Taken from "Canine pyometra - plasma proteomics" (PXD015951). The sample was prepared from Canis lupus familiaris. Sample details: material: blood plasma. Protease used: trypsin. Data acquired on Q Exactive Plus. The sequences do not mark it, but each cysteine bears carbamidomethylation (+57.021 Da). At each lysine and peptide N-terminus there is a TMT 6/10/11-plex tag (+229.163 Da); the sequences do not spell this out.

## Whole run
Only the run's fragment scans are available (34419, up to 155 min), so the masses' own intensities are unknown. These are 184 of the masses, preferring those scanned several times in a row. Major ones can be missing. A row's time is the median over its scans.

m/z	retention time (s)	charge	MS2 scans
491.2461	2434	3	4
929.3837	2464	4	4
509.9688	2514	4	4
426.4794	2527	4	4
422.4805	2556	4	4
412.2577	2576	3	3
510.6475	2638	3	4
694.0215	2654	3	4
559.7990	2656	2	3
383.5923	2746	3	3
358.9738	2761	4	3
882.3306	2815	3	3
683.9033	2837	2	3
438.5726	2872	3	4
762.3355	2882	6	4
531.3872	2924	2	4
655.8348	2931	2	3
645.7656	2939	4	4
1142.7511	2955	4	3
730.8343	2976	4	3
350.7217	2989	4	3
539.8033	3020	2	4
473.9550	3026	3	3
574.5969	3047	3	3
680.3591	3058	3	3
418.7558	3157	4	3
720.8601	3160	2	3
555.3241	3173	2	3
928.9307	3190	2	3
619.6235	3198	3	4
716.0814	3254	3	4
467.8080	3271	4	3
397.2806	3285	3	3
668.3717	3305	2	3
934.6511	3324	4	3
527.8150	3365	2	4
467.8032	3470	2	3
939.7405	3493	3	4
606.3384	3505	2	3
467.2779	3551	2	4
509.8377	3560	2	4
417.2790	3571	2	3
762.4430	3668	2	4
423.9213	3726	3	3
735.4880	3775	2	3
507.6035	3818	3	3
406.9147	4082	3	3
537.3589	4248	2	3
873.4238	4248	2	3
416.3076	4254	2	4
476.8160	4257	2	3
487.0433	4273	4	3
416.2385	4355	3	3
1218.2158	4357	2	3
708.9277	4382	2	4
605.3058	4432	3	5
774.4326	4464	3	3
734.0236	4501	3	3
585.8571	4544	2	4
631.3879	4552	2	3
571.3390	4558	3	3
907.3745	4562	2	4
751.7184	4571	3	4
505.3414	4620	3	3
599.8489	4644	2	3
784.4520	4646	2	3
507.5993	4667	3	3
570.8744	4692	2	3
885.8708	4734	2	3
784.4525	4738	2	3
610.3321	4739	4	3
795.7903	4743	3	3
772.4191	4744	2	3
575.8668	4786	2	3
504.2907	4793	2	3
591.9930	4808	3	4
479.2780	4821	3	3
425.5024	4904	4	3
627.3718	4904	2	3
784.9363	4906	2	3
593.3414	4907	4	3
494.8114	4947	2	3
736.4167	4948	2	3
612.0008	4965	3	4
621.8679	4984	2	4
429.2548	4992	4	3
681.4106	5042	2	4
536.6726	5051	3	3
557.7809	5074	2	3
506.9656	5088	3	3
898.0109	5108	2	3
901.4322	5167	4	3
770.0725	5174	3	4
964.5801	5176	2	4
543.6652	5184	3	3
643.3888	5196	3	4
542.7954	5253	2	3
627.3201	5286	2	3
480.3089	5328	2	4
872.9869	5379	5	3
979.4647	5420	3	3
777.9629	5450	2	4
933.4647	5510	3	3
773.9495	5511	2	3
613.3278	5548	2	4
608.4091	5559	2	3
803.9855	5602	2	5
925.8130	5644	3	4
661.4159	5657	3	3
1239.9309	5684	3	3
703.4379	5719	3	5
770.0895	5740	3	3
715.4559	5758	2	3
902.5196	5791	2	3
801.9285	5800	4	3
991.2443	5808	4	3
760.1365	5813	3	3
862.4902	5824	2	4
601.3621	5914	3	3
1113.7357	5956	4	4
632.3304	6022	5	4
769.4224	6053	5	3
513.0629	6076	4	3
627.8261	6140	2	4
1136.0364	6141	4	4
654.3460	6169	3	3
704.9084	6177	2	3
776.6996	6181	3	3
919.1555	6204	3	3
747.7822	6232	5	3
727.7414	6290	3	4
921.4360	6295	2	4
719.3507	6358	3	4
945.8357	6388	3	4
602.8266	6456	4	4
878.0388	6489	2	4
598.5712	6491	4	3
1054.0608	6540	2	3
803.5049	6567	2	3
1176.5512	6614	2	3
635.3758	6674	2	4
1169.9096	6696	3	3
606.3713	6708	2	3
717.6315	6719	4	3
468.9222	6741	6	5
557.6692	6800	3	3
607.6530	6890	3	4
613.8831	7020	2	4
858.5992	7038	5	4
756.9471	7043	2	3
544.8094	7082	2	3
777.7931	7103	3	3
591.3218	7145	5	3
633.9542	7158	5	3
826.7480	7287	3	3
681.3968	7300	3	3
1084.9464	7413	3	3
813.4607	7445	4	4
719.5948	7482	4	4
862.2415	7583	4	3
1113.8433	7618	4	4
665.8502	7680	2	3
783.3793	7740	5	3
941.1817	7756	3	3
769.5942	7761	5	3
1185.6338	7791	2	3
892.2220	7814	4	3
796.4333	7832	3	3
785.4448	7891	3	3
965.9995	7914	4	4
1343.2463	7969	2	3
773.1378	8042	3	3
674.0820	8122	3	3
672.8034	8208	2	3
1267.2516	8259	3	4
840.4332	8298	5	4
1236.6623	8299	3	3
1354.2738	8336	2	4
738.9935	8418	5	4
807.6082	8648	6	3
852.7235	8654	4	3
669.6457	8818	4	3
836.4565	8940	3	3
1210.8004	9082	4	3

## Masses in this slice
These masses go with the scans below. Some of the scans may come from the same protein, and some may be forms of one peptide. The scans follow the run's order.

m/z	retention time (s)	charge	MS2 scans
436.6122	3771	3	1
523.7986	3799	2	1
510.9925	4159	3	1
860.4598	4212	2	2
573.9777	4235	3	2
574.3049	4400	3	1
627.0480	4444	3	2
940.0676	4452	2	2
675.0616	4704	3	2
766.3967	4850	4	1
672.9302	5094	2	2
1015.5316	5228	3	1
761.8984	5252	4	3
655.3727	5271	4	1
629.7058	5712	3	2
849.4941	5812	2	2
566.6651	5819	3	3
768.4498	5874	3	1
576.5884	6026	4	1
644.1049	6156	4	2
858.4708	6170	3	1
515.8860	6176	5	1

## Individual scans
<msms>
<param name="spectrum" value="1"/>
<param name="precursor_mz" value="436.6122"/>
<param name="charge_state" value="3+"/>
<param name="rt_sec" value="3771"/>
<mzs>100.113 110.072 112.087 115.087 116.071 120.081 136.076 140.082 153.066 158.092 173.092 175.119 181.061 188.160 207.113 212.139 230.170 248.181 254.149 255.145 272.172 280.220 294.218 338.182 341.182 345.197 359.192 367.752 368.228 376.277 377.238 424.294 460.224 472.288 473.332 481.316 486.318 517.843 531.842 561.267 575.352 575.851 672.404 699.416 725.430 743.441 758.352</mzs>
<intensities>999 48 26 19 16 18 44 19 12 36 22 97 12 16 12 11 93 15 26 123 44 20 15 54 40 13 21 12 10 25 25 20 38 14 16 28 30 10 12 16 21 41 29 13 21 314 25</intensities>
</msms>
Peptide: KFLNTAR
Est. probability: 85%
Also possible: anything else (15%)
Fragment assignments:
  175.12 y1
  294.22 b1++
  367.75 b2++
  424.29 b3++
  481.32 b4++
  531.84 b5++
  158.09 y1-NH3
  112.09 immonium R-NH3
  120.08 immonium F
  230.17 tag ion

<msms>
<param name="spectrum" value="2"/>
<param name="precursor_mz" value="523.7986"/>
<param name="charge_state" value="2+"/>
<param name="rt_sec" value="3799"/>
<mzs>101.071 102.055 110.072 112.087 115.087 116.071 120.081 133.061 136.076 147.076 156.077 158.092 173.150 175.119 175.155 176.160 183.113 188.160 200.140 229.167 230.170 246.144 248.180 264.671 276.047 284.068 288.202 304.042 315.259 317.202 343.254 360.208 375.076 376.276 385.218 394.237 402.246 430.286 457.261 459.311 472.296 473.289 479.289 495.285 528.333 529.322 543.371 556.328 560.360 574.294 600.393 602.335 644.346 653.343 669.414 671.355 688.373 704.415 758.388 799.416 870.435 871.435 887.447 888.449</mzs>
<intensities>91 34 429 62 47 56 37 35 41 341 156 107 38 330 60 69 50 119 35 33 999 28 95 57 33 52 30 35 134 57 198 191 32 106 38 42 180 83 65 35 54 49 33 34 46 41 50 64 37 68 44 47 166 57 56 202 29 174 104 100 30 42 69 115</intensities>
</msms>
Peptide: LEGDNLR via the M+1 peak
Est. probability: 99%
Fragment assignments:
  175.12 y1
  288.20 y2
  402.25 y3
  574.29 y5
  343.25 b1
  472.30 b2
  529.32 b3
  644.35 b4
  758.39 b5
  158.09 y1-NH3
  385.22 y3-NH3
  315.26 a1
  102.06 immonium E
  112.09 immonium R-NH3
  230.17 tag ion

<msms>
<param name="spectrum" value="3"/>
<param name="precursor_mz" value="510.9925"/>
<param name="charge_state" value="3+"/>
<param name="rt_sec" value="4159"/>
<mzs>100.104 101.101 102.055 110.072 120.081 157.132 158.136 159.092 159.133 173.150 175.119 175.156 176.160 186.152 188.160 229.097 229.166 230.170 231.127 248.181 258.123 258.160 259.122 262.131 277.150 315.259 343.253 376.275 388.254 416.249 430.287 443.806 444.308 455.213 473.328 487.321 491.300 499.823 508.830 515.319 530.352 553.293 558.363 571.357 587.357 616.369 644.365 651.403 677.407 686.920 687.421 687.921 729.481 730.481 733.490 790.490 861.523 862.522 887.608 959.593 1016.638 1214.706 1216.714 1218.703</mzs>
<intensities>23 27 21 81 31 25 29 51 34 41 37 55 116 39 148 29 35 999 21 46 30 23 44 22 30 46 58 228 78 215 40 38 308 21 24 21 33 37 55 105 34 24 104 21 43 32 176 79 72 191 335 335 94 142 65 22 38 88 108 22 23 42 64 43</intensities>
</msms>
Peptide: WVEPGKK
Est. probability: 98%
Fragment assignments:
  376.28 y1
  887.61 y4
  444.31 y4++
  508.83 y5++
  558.36 y6++
  416.25 b1
  515.32 b2
  644.37 b3
  499.82 y5-H2O++
  388.25 a1
  487.32 a2
  616.37 a3
  102.06 immonium E
  159.09 immonium W
  230.17 tag ion

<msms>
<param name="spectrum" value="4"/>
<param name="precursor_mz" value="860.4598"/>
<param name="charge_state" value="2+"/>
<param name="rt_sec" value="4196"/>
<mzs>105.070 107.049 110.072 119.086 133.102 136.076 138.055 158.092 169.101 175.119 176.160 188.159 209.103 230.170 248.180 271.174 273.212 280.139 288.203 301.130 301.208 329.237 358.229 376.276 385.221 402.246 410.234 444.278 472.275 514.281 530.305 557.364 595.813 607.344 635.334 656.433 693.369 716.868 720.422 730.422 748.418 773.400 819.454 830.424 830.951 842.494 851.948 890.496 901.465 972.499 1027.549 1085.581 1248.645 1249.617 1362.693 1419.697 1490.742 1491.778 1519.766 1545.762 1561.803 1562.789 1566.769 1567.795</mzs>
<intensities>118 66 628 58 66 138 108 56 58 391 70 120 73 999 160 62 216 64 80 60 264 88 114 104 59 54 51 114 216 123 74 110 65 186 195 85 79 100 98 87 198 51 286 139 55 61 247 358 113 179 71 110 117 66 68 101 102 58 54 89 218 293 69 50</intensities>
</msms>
Peptide: AGNYLAAHYQNLR
Est. probability: 99%
Fragment assignments:
  175.12 y1
  288.20 y2
  402.25 y3
  530.31 y4
  693.37 y5
  830.42 y6
  901.47 y7
  972.50 y8
  1085.58 y9
  1248.65 y10
  1362.69 y11
  1419.70 y12
  301.21 b1
  358.23 b2
  472.28 b3
  635.33 b4
  748.42 b5
  819.45 b6
  890.50 b7
  1027.55 b8
  514.28 b8++
  595.81 b9++
  716.87 b11++
  773.40 b12++
  158.09 y1-NH3
  271.17 y2-NH3
  385.22 y3-NH3
  273.21 a1
  444.28 a3
  607.34 a4
  720.42 a5
  851.95 precursor-NH3++
  209.10 int(AH)
  280.14 int(AAH)
  301.13 int(HY)
  110.07 immonium H
  136.08 immonium Y
  230.17 tag ion

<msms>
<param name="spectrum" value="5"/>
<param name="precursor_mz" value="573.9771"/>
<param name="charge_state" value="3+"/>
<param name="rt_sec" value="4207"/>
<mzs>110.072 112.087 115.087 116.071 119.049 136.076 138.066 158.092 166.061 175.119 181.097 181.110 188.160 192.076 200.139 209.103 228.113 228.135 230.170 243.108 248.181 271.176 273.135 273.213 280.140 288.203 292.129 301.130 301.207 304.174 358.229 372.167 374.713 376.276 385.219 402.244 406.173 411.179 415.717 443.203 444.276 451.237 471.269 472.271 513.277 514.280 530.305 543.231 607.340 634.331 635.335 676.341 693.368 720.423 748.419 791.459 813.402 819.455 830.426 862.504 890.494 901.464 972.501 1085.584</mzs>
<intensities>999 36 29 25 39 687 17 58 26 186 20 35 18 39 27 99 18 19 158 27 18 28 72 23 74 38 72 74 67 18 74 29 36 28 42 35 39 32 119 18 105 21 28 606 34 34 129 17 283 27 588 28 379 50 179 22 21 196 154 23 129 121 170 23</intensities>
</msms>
The same neutral mass as scan 4, at another charge and at about the same time. The peaks in common include that scan's y2, y3, y4, y5, y6, y7, y8 and y9.
Peptide: AGNYLAAHYQNLR
Est. probability: 99%
Fragment assignments:
  175.12 y1
  288.20 y2
  402.24 y3
  530.31 y4
  693.37 y5
  830.43 y6
  415.72 y6++
  901.46 y7
  451.24 y7++
  972.50 y8
  1085.58 y9
  301.21 b1
  358.23 b2
  472.27 b3
  635.34 b4
  748.42 b5
  819.46 b6
  890.49 b7
  514.28 b8++
  158.09 y1-NH3
  271.18 y2-NH3
  385.22 y3-NH3
  513.28 y4-NH3
  676.34 y5-NH3
  813.40 y6-NH3
  273.21 a1
  444.28 a3
  607.34 a4
  720.42 a5
  791.46 a6
  862.50 a7
  181.11 int(AH-CO)
  200.14 int(NL-CO)
  209.10 int(AH)
  228.14 int(NL)
  243.11 int(QN)
  273.14 int(HY-CO)
  280.14 int(AAH)
  292.13 int(YQ)
  301.13 int(HY)
  372.17 int(AHY)
  406.17 int(YQN)
  443.20 int(AAHY)
  543.23 int(HYQN)
  110.07 immonium H
  112.09 immonium R-NH3
  136.08 immonium Y
  230.17 tag ion

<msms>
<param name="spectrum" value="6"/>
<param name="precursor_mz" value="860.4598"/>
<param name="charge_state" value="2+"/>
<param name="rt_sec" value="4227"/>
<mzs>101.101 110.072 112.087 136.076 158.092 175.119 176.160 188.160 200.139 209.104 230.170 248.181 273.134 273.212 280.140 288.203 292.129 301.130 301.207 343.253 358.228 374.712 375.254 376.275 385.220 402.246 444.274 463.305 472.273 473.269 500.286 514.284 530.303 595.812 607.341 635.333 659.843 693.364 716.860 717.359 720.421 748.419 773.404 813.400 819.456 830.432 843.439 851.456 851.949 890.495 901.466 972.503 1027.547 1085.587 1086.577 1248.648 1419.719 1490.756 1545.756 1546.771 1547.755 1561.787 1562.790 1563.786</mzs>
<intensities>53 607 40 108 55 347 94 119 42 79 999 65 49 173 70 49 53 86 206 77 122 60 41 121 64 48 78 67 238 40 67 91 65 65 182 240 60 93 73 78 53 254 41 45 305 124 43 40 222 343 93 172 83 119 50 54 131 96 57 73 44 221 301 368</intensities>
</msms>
The same precursor as scan 4. Recurring here: that scan's y4, y5, y6, y7, y8, y9, y10 and y12.
Peptide: AGNYLAAHYQNLR
Est. probability: 99%
Fragment assignments:
  175.12 y1
  288.20 y2
  402.25 y3
  530.30 y4
  693.36 y5
  830.43 y6
  901.47 y7
  972.50 y8
  1085.59 y9
  1248.65 y10
  1419.72 y12
  301.21 b1
  358.23 b2
  472.27 b3
  635.33 b4
  748.42 b5
  819.46 b6
  890.50 b7
  1027.55 b8
  514.28 b8++
  595.81 b9++
  659.84 b10++
  716.86 b11++
  773.40 b12++
  158.09 y1-NH3
  385.22 y3-NH3
  813.40 y6-NH3
  273.21 a1
  444.27 a3
  607.34 a4
  720.42 a5
  851.46 precursor-H2O++
  851.95 precursor-NH3++
  209.10 int(AH)
  273.13 int(HY-CO)
  280.14 int(AAH)
  292.13 int(YQ)
  301.13 int(HY)
  110.07 immonium H
  112.09 immonium R-NH3
  136.08 immonium Y
  230.17 tag ion
  717.36 b11++ isotope

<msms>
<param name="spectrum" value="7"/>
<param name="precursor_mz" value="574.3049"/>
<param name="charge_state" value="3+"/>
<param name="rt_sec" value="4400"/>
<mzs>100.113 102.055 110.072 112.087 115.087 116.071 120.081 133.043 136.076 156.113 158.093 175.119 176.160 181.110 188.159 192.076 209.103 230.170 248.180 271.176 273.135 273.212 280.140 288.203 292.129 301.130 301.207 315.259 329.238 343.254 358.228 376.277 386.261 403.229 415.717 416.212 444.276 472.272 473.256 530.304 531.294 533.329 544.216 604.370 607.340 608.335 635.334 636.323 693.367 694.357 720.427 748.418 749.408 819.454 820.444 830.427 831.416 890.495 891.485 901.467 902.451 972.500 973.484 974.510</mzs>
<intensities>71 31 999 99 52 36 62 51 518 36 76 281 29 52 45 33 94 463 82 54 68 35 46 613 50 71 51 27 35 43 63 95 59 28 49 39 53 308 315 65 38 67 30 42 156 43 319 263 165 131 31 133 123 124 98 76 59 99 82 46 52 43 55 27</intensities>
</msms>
Relative to scan 5, the neutral mass is about 0.98 Da heavier. Shared peaks include scan 5's b2, b3, b4, b5, b6, b7, y1 and y2. Moved by the same mass, divided by the ion's charge: that scan's y3 to 403.23, y4 to 531.29, y5 to 694.36, y6 to 831.42, y6++ to 416.21.
Peptide: AGNYLAAHYQN(+0.98)LR
Est. probability: 95%
Fragment assignments:
  175.12 y1
  288.20 y2
  403.23 y3
  531.29 y4
  694.36 y5
  831.42 y6
  416.21 y6++
  902.45 y7
  973.48 y8
  301.21 b1
  358.23 b2
  472.27 b3
  635.33 b4
  748.42 b5
  819.45 b6
  890.50 b7
  158.09 y1-NH3
  271.18 y2-NH3
  273.21 a1
  444.28 a3
  607.34 a4
  720.43 a5
  181.11 int(AH-CO)
  209.10 int(AH)
  273.14 int(HY-CO)
  280.14 int(AAH)
  292.13 int(YQ)
  301.13 int(HY)
  544.22 int(HYQN(+0.98))
  110.07 immonium H
  112.09 immonium R-NH3
  136.08 immonium Y
  230.17 tag ion

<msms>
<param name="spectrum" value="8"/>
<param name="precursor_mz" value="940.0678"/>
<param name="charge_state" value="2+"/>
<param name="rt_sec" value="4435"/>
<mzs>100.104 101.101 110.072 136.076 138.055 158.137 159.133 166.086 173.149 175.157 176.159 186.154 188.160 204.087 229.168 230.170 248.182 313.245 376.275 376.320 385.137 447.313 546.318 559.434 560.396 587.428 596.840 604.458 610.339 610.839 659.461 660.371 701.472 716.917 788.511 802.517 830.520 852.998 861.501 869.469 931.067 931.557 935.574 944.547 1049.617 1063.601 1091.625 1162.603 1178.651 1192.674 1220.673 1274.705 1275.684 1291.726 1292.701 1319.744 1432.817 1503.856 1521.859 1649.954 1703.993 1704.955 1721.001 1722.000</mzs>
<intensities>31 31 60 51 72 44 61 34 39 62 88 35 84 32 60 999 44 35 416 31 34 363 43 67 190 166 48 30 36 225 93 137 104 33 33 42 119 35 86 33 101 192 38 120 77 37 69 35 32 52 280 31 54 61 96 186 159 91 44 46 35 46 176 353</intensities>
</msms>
Peptide: KNENFEVIAK
Est. probability: 99%
Fragment assignments:
  376.28 y1
  447.31 y2
  560.40 y3
  659.46 y4
  788.51 y5
  935.57 y6
  1049.62 y7
  1178.65 y8
  1292.70 y9
  587.43 b1
  701.47 b2
  830.52 b3
  944.55 b4
  1091.63 b5
  546.32 b5++
  1220.67 b6
  610.84 b6++
  1319.74 b7
  660.37 b7++
  1432.82 b8
  716.92 b8++
  1503.86 b9
  1274.71 y9-H2O
  1275.68 y9-NH3
  559.43 a1
  802.52 a3
  1192.67 a6
  931.07 precursor-H2O++
  931.56 precursor-NH3++
  230.17 tag ion

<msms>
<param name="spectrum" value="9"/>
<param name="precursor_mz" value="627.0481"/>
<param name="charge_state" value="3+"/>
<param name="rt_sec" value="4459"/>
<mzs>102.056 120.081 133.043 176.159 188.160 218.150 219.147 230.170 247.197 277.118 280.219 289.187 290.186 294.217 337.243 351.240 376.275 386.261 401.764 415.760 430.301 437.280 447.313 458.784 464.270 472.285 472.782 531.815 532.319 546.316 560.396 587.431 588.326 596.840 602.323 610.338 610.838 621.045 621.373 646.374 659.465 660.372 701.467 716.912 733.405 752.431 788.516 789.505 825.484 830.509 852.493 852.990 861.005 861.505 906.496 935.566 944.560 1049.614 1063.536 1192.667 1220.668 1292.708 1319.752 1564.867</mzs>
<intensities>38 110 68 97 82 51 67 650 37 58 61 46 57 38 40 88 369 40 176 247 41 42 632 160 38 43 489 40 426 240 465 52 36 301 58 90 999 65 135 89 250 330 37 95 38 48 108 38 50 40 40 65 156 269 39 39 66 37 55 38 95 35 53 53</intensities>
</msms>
The same neutral mass as scan 8, at another charge and at about the same time. Shared peaks include that scan's b8++, y1, y2, y3, y4, y6, y7 and y9.
Peptide: KNENFEVIAK
Est. probability: 99%
Fragment assignments:
  376.28 y1
  447.31 y2
  560.40 y3
  659.47 y4
  935.57 y6
  1049.61 y7
  1292.71 y9
  587.43 b1
  294.22 b1++
  701.47 b2
  351.24 b2++
  830.51 b3
  415.76 b3++
  944.56 b4
  472.78 b4++
  546.32 b5++
  1220.67 b6
  610.84 b6++
  660.37 b7++
  716.91 b8++
  752.43 b9++
  464.27 b4-NH3++
  602.32 b6-NH3++
  1192.67 a6
  621.05 precursor-H2O+++
  621.37 precursor-NH3+++
  277.12 int(FE)
  102.06 immonium E
  120.08 immonium F
  230.17 tag ion

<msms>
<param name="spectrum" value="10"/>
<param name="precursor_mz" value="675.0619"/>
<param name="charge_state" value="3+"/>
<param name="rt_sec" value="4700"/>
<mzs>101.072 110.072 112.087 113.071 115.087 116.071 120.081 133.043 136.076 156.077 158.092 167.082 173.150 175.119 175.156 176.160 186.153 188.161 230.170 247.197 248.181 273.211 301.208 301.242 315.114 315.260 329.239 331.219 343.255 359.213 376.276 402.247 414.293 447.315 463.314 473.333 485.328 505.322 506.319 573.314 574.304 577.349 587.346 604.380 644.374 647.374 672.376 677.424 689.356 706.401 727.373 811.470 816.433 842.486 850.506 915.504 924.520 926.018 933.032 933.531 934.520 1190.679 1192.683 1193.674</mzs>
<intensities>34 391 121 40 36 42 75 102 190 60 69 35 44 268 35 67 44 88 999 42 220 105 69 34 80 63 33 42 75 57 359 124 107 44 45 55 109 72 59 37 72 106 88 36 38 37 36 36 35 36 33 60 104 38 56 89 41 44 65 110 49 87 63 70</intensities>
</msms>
Peptide: ALAHLDKLEGDNLR
Est. probability: 99%
Fragment assignments:
  175.12 y1
  402.25 y3
  574.30 y5
  816.43 y7
  587.35 y8++
  301.21 b1
  414.29 b2
  485.33 b3
  850.51 b6
  604.38 b7++
  811.47 b11++
  158.09 y1-NH3
  273.21 a1
  110.07 immonium H
  112.09 immonium R-NH3
  230.17 tag ion

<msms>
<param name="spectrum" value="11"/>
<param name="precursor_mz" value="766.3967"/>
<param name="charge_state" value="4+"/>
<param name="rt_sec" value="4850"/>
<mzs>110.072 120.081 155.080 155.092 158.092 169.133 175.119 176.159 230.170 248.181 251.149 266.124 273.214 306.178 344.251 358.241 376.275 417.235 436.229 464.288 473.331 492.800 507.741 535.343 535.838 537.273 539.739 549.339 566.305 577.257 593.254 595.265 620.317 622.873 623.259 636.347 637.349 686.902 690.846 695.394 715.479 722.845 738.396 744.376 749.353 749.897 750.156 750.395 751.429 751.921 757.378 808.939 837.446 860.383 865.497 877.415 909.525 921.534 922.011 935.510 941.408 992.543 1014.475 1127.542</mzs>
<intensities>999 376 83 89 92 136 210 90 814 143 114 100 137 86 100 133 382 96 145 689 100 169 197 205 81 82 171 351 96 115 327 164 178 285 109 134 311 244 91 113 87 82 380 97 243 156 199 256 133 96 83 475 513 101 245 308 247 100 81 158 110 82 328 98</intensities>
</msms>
Peptide: QKPDGIFQEDGPVIHQEM(+15.99)TGGFR via the M+2 peak
Est. probability: 98%
Fragment assignments:
  175.12 y1
  436.23 y4
  537.27 y5
  941.41 y8
  539.74 y9++
  722.85 y13++
  715.48 b2
  358.24 b2++
  464.29 b4++
  492.80 b5++
  549.34 b6++
  622.87 b7++
  686.90 b8++
  751.43 b9++
  808.94 b10++
  837.45 b11++
  935.51 b13++
  158.09 y1-NH3
  620.32 y6-CH4SO
  749.35 y7-CH4SO
  877.42 y8-CH4SO
  1014.48 y9-CH4SO
  507.74 y9-CH4SO++
  749.90 precursor-CH4SO++++
  155.08 int(GP)
  251.15 int(IH)
  266.12 int(HQ)
  110.07 immonium H
  120.08 immonium F
  230.17 tag ion

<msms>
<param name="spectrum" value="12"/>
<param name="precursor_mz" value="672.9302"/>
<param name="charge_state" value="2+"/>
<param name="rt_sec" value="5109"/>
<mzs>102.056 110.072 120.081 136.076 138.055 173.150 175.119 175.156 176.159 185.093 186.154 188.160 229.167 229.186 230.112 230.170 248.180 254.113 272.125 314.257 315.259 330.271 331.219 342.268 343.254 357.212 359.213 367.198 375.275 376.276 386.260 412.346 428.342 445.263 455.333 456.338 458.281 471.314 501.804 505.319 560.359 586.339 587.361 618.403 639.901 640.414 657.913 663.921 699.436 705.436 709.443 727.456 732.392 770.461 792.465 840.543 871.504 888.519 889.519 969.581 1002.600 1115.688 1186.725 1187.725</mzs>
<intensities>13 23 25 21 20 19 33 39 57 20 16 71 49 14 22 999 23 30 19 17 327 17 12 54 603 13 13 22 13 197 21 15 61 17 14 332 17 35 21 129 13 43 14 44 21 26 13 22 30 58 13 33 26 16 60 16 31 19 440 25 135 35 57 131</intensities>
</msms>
Peptide: ILPSSIEK
Est. probability: 99%
Fragment assignments:
  376.28 y1
  505.32 y2
  618.40 y3
  705.44 y4
  792.47 y5
  889.52 y6
  445.26 y6++
  1002.60 y7
  501.80 y7++
  343.25 b1
  456.34 b2
  727.46 b5
  840.54 b6
  969.58 b7
  871.50 y6-H2O
  709.44 b5-H2O
  315.26 a1
  428.34 a2
  663.92 precursor-H2O++
  185.09 int(PS)
  254.11 int(PSS-H2O)
  272.13 int(PSS)
  102.06 immonium E
  230.17 tag ion

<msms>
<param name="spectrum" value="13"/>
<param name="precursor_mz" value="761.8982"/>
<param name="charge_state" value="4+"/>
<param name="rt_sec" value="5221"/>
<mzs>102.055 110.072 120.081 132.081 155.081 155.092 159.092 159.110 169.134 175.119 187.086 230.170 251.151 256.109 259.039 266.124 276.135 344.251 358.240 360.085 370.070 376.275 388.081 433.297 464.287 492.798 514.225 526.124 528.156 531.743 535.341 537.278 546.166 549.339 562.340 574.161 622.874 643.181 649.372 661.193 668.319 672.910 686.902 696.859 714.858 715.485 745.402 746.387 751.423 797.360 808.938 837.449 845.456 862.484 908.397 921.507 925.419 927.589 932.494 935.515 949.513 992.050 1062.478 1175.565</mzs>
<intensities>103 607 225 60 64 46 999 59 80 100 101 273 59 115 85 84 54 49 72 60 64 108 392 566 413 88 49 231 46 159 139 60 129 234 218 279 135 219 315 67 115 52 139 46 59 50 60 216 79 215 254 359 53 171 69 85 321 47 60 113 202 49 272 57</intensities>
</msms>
Peptide: QKPDGIFQEDGPVIHQEMTGGFR
Est. probability: 99%
Fragment assignments:
  175.12 y1
  537.28 y5
  668.32 y6
  797.36 y7
  925.42 y8
  1062.48 y9
  531.74 y9++
  1175.57 y10
  714.86 y13++
  715.49 b2
  464.29 b4++
  492.80 b5++
  549.34 b6++
  622.87 b7++
  686.90 b8++
  751.42 b9++
  808.94 b10++
  837.45 b11++
  935.52 b13++
  992.05 b14++
  908.40 y8-NH3
  155.08 int(GP)
  251.15 int(IH)
  266.12 int(HQ)
  276.14 int(FQ)
  102.06 immonium E
  110.07 immonium H
  120.08 immonium F
  230.17 tag ion

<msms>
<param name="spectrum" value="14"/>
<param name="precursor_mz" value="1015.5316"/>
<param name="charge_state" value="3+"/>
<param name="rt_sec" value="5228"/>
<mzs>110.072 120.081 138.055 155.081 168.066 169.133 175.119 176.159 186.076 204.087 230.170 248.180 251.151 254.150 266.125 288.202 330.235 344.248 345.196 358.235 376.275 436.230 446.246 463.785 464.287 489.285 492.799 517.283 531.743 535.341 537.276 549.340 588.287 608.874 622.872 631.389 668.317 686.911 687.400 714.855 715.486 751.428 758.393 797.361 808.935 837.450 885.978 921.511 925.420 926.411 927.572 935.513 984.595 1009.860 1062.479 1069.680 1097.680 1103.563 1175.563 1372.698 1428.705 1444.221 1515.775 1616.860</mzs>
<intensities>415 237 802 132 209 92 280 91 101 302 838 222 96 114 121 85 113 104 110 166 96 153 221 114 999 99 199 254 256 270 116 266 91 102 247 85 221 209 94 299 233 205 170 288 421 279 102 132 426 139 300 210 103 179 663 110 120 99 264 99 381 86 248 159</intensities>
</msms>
The same neutral mass as scan 13, at another charge and at about the same time. Recurring here: that scan's y5, y6, y7, y8, y9, y9++, y10 and y13++.
Peptide: QKPDGIFQEDGPVIHQEMTGGFR
Est. probability: 99%
Fragment assignments:
  175.12 y1
  436.23 y4
  537.28 y5
  668.32 y6
  797.36 y7
  925.42 y8
  1062.48 y9
  531.74 y9++
  1175.56 y10
  588.29 y10++
  1428.71 y13
  714.86 y13++
  715.49 b2
  927.57 b4
  464.29 b4++
  984.60 b5
  492.80 b5++
  1097.68 b6
  549.34 b6++
  622.87 b7++
  686.91 b8++
  751.43 b9++
  1616.86 b10
  808.94 b10++
  837.45 b11++
  885.98 b12++
  935.51 b13++
  330.24 a1
  1069.68 a6
  1009.86 precursor-NH3+++
  155.08 int(GP)
  251.15 int(IH)
  254.15 int(GPV)
  266.13 int(HQ)
  110.07 immonium H
  120.08 immonium F
  230.17 tag ion

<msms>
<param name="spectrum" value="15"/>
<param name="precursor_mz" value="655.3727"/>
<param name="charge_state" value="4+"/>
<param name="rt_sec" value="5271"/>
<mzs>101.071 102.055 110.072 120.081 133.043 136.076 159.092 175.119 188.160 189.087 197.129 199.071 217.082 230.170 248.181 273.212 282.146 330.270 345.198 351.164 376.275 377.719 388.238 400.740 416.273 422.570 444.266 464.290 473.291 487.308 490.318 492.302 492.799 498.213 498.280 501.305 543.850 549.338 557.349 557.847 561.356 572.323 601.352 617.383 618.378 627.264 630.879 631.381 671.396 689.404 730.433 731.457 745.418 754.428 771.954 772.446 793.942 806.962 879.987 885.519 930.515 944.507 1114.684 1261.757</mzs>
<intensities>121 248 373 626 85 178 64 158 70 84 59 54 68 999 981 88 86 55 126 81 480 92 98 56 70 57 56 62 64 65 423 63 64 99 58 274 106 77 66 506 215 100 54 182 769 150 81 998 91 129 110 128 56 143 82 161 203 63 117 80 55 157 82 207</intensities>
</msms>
Peptide: no confident match

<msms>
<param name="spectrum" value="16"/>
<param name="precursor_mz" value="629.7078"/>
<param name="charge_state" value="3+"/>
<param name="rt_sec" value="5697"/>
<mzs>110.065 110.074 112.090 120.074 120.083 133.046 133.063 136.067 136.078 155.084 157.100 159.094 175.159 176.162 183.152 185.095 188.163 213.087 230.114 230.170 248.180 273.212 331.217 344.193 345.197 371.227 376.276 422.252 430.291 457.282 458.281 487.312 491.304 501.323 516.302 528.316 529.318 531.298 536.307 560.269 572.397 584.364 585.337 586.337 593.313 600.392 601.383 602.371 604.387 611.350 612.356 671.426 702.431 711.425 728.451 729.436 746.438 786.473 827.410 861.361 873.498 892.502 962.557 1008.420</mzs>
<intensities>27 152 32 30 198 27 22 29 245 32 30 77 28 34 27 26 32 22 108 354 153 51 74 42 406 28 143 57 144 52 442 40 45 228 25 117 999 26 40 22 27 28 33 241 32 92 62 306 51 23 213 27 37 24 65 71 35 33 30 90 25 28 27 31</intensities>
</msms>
Peptide: SVAIAGYALAHLDK
Est. probability: 90%
Fragment assignments:
  376.28 y1
  491.30 y2
  604.39 y3
  371.23 y4++
  487.31 b3
  600.39 b4
  671.43 b5
  728.45 b6
  962.56 b8
  873.50 b7-H2O
  572.40 a4
  136.08 immonium Y
  230.17 tag ion

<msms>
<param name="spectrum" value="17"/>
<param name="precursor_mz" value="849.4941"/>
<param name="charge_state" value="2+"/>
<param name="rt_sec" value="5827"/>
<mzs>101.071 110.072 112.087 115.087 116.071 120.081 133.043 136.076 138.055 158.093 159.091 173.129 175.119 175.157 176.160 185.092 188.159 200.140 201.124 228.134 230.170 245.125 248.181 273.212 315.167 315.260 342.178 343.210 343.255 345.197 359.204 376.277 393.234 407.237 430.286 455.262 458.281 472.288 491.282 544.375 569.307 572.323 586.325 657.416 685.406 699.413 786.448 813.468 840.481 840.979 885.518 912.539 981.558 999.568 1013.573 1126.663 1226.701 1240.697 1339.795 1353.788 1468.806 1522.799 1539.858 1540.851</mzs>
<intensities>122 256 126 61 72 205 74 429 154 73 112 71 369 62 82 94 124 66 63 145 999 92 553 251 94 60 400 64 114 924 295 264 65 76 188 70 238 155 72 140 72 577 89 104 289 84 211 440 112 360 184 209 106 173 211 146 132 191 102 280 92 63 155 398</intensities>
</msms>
Peptide: DLNLQVSINLPSR
Est. probability: 99%
Fragment assignments:
  175.12 y1
  359.20 y3
  472.29 y4
  586.33 y5
  699.41 y6
  786.45 y7
  885.52 y8
  1013.57 y9
  1126.66 y10
  1240.70 y11
  1353.79 y12
  345.20 b1
  458.28 b2
  572.32 b3
  685.41 b4
  813.47 b5
  912.54 b6
  999.57 b7
  1226.70 b9
  1339.80 b10
  158.09 y1-NH3
  245.13 y2-NH3
  342.18 y3-NH3
  455.26 y4-NH3
  569.31 y5-NH3
  981.56 b7-H2O
  430.29 a2
  657.42 a4
  840.48 precursor-H2O++
  840.98 precursor-NH3++
  173.13 int(SI-CO)
  185.09 int(PS)
  200.14 int(LN-CO)
  201.12 int(SI)
  228.13 int(LN)
  315.17 int(QVS)
  101.07 immonium Q
  112.09 immonium R-NH3
  230.17 tag ion

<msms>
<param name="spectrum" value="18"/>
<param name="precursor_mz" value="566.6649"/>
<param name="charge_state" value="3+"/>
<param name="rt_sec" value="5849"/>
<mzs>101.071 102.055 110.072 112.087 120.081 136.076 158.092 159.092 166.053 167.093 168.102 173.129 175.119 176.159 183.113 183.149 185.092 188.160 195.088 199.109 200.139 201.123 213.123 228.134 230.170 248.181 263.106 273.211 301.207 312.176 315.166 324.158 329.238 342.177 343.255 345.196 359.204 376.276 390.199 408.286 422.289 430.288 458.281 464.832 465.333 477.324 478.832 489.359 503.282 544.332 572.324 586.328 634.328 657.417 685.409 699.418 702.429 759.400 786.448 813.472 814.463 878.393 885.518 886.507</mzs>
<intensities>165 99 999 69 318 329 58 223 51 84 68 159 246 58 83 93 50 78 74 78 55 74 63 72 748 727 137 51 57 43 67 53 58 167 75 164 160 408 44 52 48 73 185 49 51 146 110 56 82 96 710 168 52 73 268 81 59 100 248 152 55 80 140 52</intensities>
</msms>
The same neutral mass as scan 17, at another charge and at about the same time. Recurring here: scan 17's b4, b5, y1, y3, y5, y6, y7 and y8.
Peptide: DLNLQVSINLPSR
Est. probability: 99%
Fragment assignments:
  175.12 y1
  359.20 y3
  586.33 y5
  699.42 y6
  786.45 y7
  885.52 y8
  345.20 b1
  458.28 b2
  572.32 b3
  685.41 b4
  813.47 b5
  158.09 y1-NH3
  342.18 y3-NH3
  228.13 y4-NH3++
  430.29 a2
  544.33 a3
  657.42 a4
  315.17 int(QVS)
  101.07 immonium Q
  112.09 immonium R-NH3
  230.17 tag ion

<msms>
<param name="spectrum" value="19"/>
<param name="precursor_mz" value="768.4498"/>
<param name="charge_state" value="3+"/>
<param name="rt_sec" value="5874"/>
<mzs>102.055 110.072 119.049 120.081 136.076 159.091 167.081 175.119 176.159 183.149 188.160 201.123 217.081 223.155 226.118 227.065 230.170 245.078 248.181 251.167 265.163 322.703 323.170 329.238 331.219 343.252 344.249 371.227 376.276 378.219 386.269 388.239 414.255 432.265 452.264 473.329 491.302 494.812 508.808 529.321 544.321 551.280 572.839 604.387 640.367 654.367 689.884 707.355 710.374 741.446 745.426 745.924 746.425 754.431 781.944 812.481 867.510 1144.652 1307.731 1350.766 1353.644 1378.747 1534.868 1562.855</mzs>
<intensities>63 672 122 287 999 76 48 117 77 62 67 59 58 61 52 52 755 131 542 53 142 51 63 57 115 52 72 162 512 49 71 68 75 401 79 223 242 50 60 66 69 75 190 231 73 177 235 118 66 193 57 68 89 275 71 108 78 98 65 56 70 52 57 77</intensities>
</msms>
Compared with scan 16, the neutral mass is about 416.23 Da heavier. The peaks in common include that scan's y1, y2, y3 and y4++. Shifted by that mass: that scan's b6 to 1144.65 (b9 here).
Peptide: RPYSVAIAGYALAHLDK
Est. probability: 99%
Fragment assignments:
  376.28 y1
  491.30 y2
  604.39 y3
  741.45 y4
  371.23 y4++
  812.48 y5
  386.27 b1
  452.26 b6++
  508.81 b7++
  544.32 b8++
  1144.65 b9
  572.84 b9++
  1307.73 b10
  654.37 b10++
  1378.75 b11
  689.88 b11++
  746.43 b12++
  781.94 b13++
  1350.77 a11
  110.07 immonium H
  136.08 immonium Y
  230.17 tag ion

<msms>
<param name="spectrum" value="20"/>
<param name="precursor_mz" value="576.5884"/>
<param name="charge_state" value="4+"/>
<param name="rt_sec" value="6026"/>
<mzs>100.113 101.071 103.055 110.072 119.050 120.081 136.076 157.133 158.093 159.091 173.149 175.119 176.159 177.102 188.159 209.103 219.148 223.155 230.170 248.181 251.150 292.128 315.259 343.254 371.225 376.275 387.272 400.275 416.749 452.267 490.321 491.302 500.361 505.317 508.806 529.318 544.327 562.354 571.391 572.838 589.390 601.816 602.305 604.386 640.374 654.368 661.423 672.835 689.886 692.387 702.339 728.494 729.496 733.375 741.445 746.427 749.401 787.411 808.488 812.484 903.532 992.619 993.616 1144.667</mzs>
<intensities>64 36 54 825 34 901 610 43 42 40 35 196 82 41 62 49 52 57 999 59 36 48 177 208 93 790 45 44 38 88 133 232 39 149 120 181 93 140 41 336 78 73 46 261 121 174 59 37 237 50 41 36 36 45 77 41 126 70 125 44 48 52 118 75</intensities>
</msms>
Same neutral mass as scan 19, in a different charge state, but 3 min later. Recurring here: that scan's b11++, b12++, y1, y2, y3, y4, y4++ and y5.
Peptide: RPYSVAIAGYALAHLDK
Est. probability: 99%
Fragment assignments:
  376.28 y1
  491.30 y2
  604.39 y3
  741.45 y4
  371.23 y4++
  812.48 y5
  416.75 b5++
  903.53 b6
  452.27 b6++
  508.81 b7++
  544.33 b8++
  1144.67 b9
  572.84 b9++
  654.37 b10++
  689.89 b11++
  746.43 b12++
  209.10 int(AH)
  223.16 int(HL-CO)
  251.15 int(HL)
  292.13 int(AGY)
  110.07 immonium H
  136.08 immonium Y
  230.17 tag ion

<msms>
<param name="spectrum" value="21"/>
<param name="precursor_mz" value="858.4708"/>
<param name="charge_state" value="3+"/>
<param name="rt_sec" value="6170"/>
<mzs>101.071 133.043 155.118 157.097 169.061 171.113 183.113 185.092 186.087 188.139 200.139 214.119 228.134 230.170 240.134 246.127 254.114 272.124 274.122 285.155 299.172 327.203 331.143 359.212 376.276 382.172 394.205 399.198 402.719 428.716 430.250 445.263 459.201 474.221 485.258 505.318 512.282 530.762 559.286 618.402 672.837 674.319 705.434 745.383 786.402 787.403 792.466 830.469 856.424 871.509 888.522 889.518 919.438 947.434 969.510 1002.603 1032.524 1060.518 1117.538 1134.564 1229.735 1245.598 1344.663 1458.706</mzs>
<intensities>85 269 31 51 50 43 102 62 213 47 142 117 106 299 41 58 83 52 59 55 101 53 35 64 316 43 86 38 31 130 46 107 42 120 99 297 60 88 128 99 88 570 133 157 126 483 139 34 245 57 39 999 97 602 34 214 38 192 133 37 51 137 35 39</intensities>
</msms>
Compared with scan 12, the neutral mass is about 1228.54 Da heavier. The peaks in common include that scan's y1, y2, y3, y4, y5, y6, y6++ and y7.
Peptide: EAEDICIGQVNILPSSIEK
Est. probability: 99%
Fragment assignments:
  376.28 y1
  505.32 y2
  618.40 y3
  705.43 y4
  792.47 y5
  889.52 y6
  445.26 y6++
  1002.60 y7
  1229.74 y9
  359.21 b1
  430.25 b2
  559.29 b3
  674.32 b4
  787.40 b5
  947.43 b6
  1060.52 b7
  1117.54 b8
  1245.60 b9
  1344.66 b10
  1458.71 b11
  871.51 y6-H2O
  919.44 a6
  1032.52 a7
  157.10 int(PS-CO)
  171.11 int(IG)
  185.09 int(PS)
  186.09 int(GQ)
  200.14 int(QV-CO)
  214.12 int(VN)
  228.13 int(QV)
  246.13 int(IC-CO)
  254.11 int(PSS-H2O)
  272.12 int(PSS)
  274.12 int(IC)
  285.16 int(GQV)
  299.17 int(IGQ)
  327.20 int(VNI)
  331.14 int(CIG)
  399.20 int(GQVN)
  459.20 int(CIGQ)
  101.07 immonium Q
  133.04 immonium C(cam)
  230.17 tag ion

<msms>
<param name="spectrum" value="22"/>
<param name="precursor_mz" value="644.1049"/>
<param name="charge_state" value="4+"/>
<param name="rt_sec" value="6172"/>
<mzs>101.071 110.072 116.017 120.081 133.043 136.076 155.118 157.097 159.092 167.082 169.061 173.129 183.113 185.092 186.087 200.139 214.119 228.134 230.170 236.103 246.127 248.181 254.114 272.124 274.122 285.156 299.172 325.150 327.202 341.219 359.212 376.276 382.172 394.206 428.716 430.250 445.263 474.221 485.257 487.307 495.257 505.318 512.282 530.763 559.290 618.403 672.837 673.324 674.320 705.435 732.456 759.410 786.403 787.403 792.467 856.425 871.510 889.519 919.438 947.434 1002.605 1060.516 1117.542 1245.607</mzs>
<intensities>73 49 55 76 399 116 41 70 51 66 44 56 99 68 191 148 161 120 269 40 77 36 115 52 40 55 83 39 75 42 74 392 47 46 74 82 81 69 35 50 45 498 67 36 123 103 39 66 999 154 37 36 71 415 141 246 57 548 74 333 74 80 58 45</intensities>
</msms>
The same neutral mass as scan 21, at another charge and at about the same time. Recurring here: that scan's y1, y2, y3, y4, y5, y6, y6++ and y7.
Peptide: EAEDICIGQVNILPSSIEK
Est. probability: 99%
Fragment assignments:
  376.28 y1
  505.32 y2
  618.40 y3
  705.44 y4
  792.47 y5
  889.52 y6
  445.26 y6++
  1002.61 y7
  359.21 b1
  430.25 b2
  559.29 b3
  674.32 b4
  787.40 b5
  947.43 b6
  1060.52 b7
  1117.54 b8
  1245.61 b9
  487.31 y2-H2O
  871.51 y6-H2O
  759.41 a5
  919.44 a6
  157.10 int(PS-CO)
  167.08 int(PS-H2O)
  185.09 int(PS)
  186.09 int(GQ)
  200.14 int(QV-CO)
  214.12 int(VN)
  228.13 int(QV)
  246.13 int(IC-CO)
  254.11 int(PSS-H2O)
  272.12 int(PSS)
  274.12 int(IC)
  285.16 int(GQV)
  299.17 int(IGQ)
  327.20 int(VNI)
  341.22 int(NIL)
  101.07 immonium Q
  133.04 immonium C(cam)
  230.17 tag ion

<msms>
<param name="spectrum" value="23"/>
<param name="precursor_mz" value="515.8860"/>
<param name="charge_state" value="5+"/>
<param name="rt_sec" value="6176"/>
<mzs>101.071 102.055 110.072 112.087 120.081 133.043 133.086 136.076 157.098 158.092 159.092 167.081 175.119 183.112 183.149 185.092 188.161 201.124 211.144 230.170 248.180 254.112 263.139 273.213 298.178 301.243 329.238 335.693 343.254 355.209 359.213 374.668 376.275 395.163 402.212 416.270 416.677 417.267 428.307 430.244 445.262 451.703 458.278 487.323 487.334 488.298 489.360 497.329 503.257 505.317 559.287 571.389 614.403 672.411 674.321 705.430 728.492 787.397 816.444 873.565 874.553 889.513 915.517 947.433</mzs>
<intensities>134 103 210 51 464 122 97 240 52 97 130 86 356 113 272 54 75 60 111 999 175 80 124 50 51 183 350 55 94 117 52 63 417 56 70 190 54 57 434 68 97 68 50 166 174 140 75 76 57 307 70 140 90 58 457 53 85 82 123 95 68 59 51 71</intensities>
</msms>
Peptide: EAEDICIGQVNILPSSIEK via the M+2 peak
Est. probability: 98%
Fragment assignments:
  376.28 y1
  505.32 y2
  705.43 y4
  889.51 y6
  445.26 y6++
  359.21 b1
  430.24 b2
  559.29 b3
  674.32 b4
  787.40 b5
  947.43 b6
  488.30 y2-NH3
  101.07 immonium Q
  102.06 immonium E
  133.04 immonium C(cam)
  230.17 tag ion

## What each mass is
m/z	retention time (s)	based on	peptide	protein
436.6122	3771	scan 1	KFLNTAR	Complement C3 (A0A8C0NYP3)
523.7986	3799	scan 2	LEGDNLR via the M+1 peak	Complement C3 (A0A8C0NYP3)
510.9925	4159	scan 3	WVEPGKK	Complement C3 (A0A8C0NYP3)
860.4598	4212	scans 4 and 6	AGNYLAAHYQNLR	Complement C3 (A0A8C0NYP3)
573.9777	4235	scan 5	AGNYLAAHYQNLR	Complement C3 (A0A8C0NYP3)
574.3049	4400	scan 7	AGNYLAAHYQN(+0.98)LR	Complement C3 (A0A8C0NYP3)
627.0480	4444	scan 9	KNENFEVIAK	Complement C3 (A0A8C0NYP3)
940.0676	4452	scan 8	KNENFEVIAK	Complement C3 (A0A8C0NYP3)
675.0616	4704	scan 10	ALAHLDKLEGDNLR	Complement C3 (A0A8C0NYP3)
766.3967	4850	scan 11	QKPDGIFQEDGPVIHQEM(+15.99)TGGFR via the M+2 peak	Complement C3 (A0A8C0NYP3)
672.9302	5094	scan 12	ILPSSIEK	Complement C3 (A0A8C0NYP3)
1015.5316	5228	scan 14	QKPDGIFQEDGPVIHQEMTGGFR	Complement C3 (A0A8C0NYP3)
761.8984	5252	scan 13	QKPDGIFQEDGPVIHQEMTGGFR	Complement C3 (A0A8C0NYP3)
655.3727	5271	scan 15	not assigned	-
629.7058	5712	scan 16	SVAIAGYALAHLDK	Complement C3 (A0A8C0NYP3)
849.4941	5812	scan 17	DLNLQVSINLPSR	Complement C3 (A0A8C0NYP3)
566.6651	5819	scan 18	DLNLQVSINLPSR	Complement C3 (A0A8C0NYP3)
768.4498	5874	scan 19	RPYSVAIAGYALAHLDK	Complement C3 (A0A8C0NYP3)
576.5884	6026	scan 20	RPYSVAIAGYALAHLDK	Complement C3 (A0A8C0NYP3)
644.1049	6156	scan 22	EAEDICIGQVNILPSSIEK	Complement C3 (A0A8C0NYP3)
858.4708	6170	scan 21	EAEDICIGQVNILPSSIEK	Complement C3 (A0A8C0NYP3)
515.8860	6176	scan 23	EAEDICIGQVNILPSSIEK via the M+2 peak	Complement C3 (A0A8C0NYP3)

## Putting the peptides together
- Scans 1, 2, 3, 4, 5, 6, 7, 8, 9, 10, 11, 12, 13, 14, 16, 17, 18, 19, 20, 21, 22 and 23: 12 peptides of Complement C3 (C3, A0A8C0NYP3). These scans cover residues 1162-1184, 1203-1265, 1270-1276, 1341-1353 and 1376-1385 of its 1713 residues.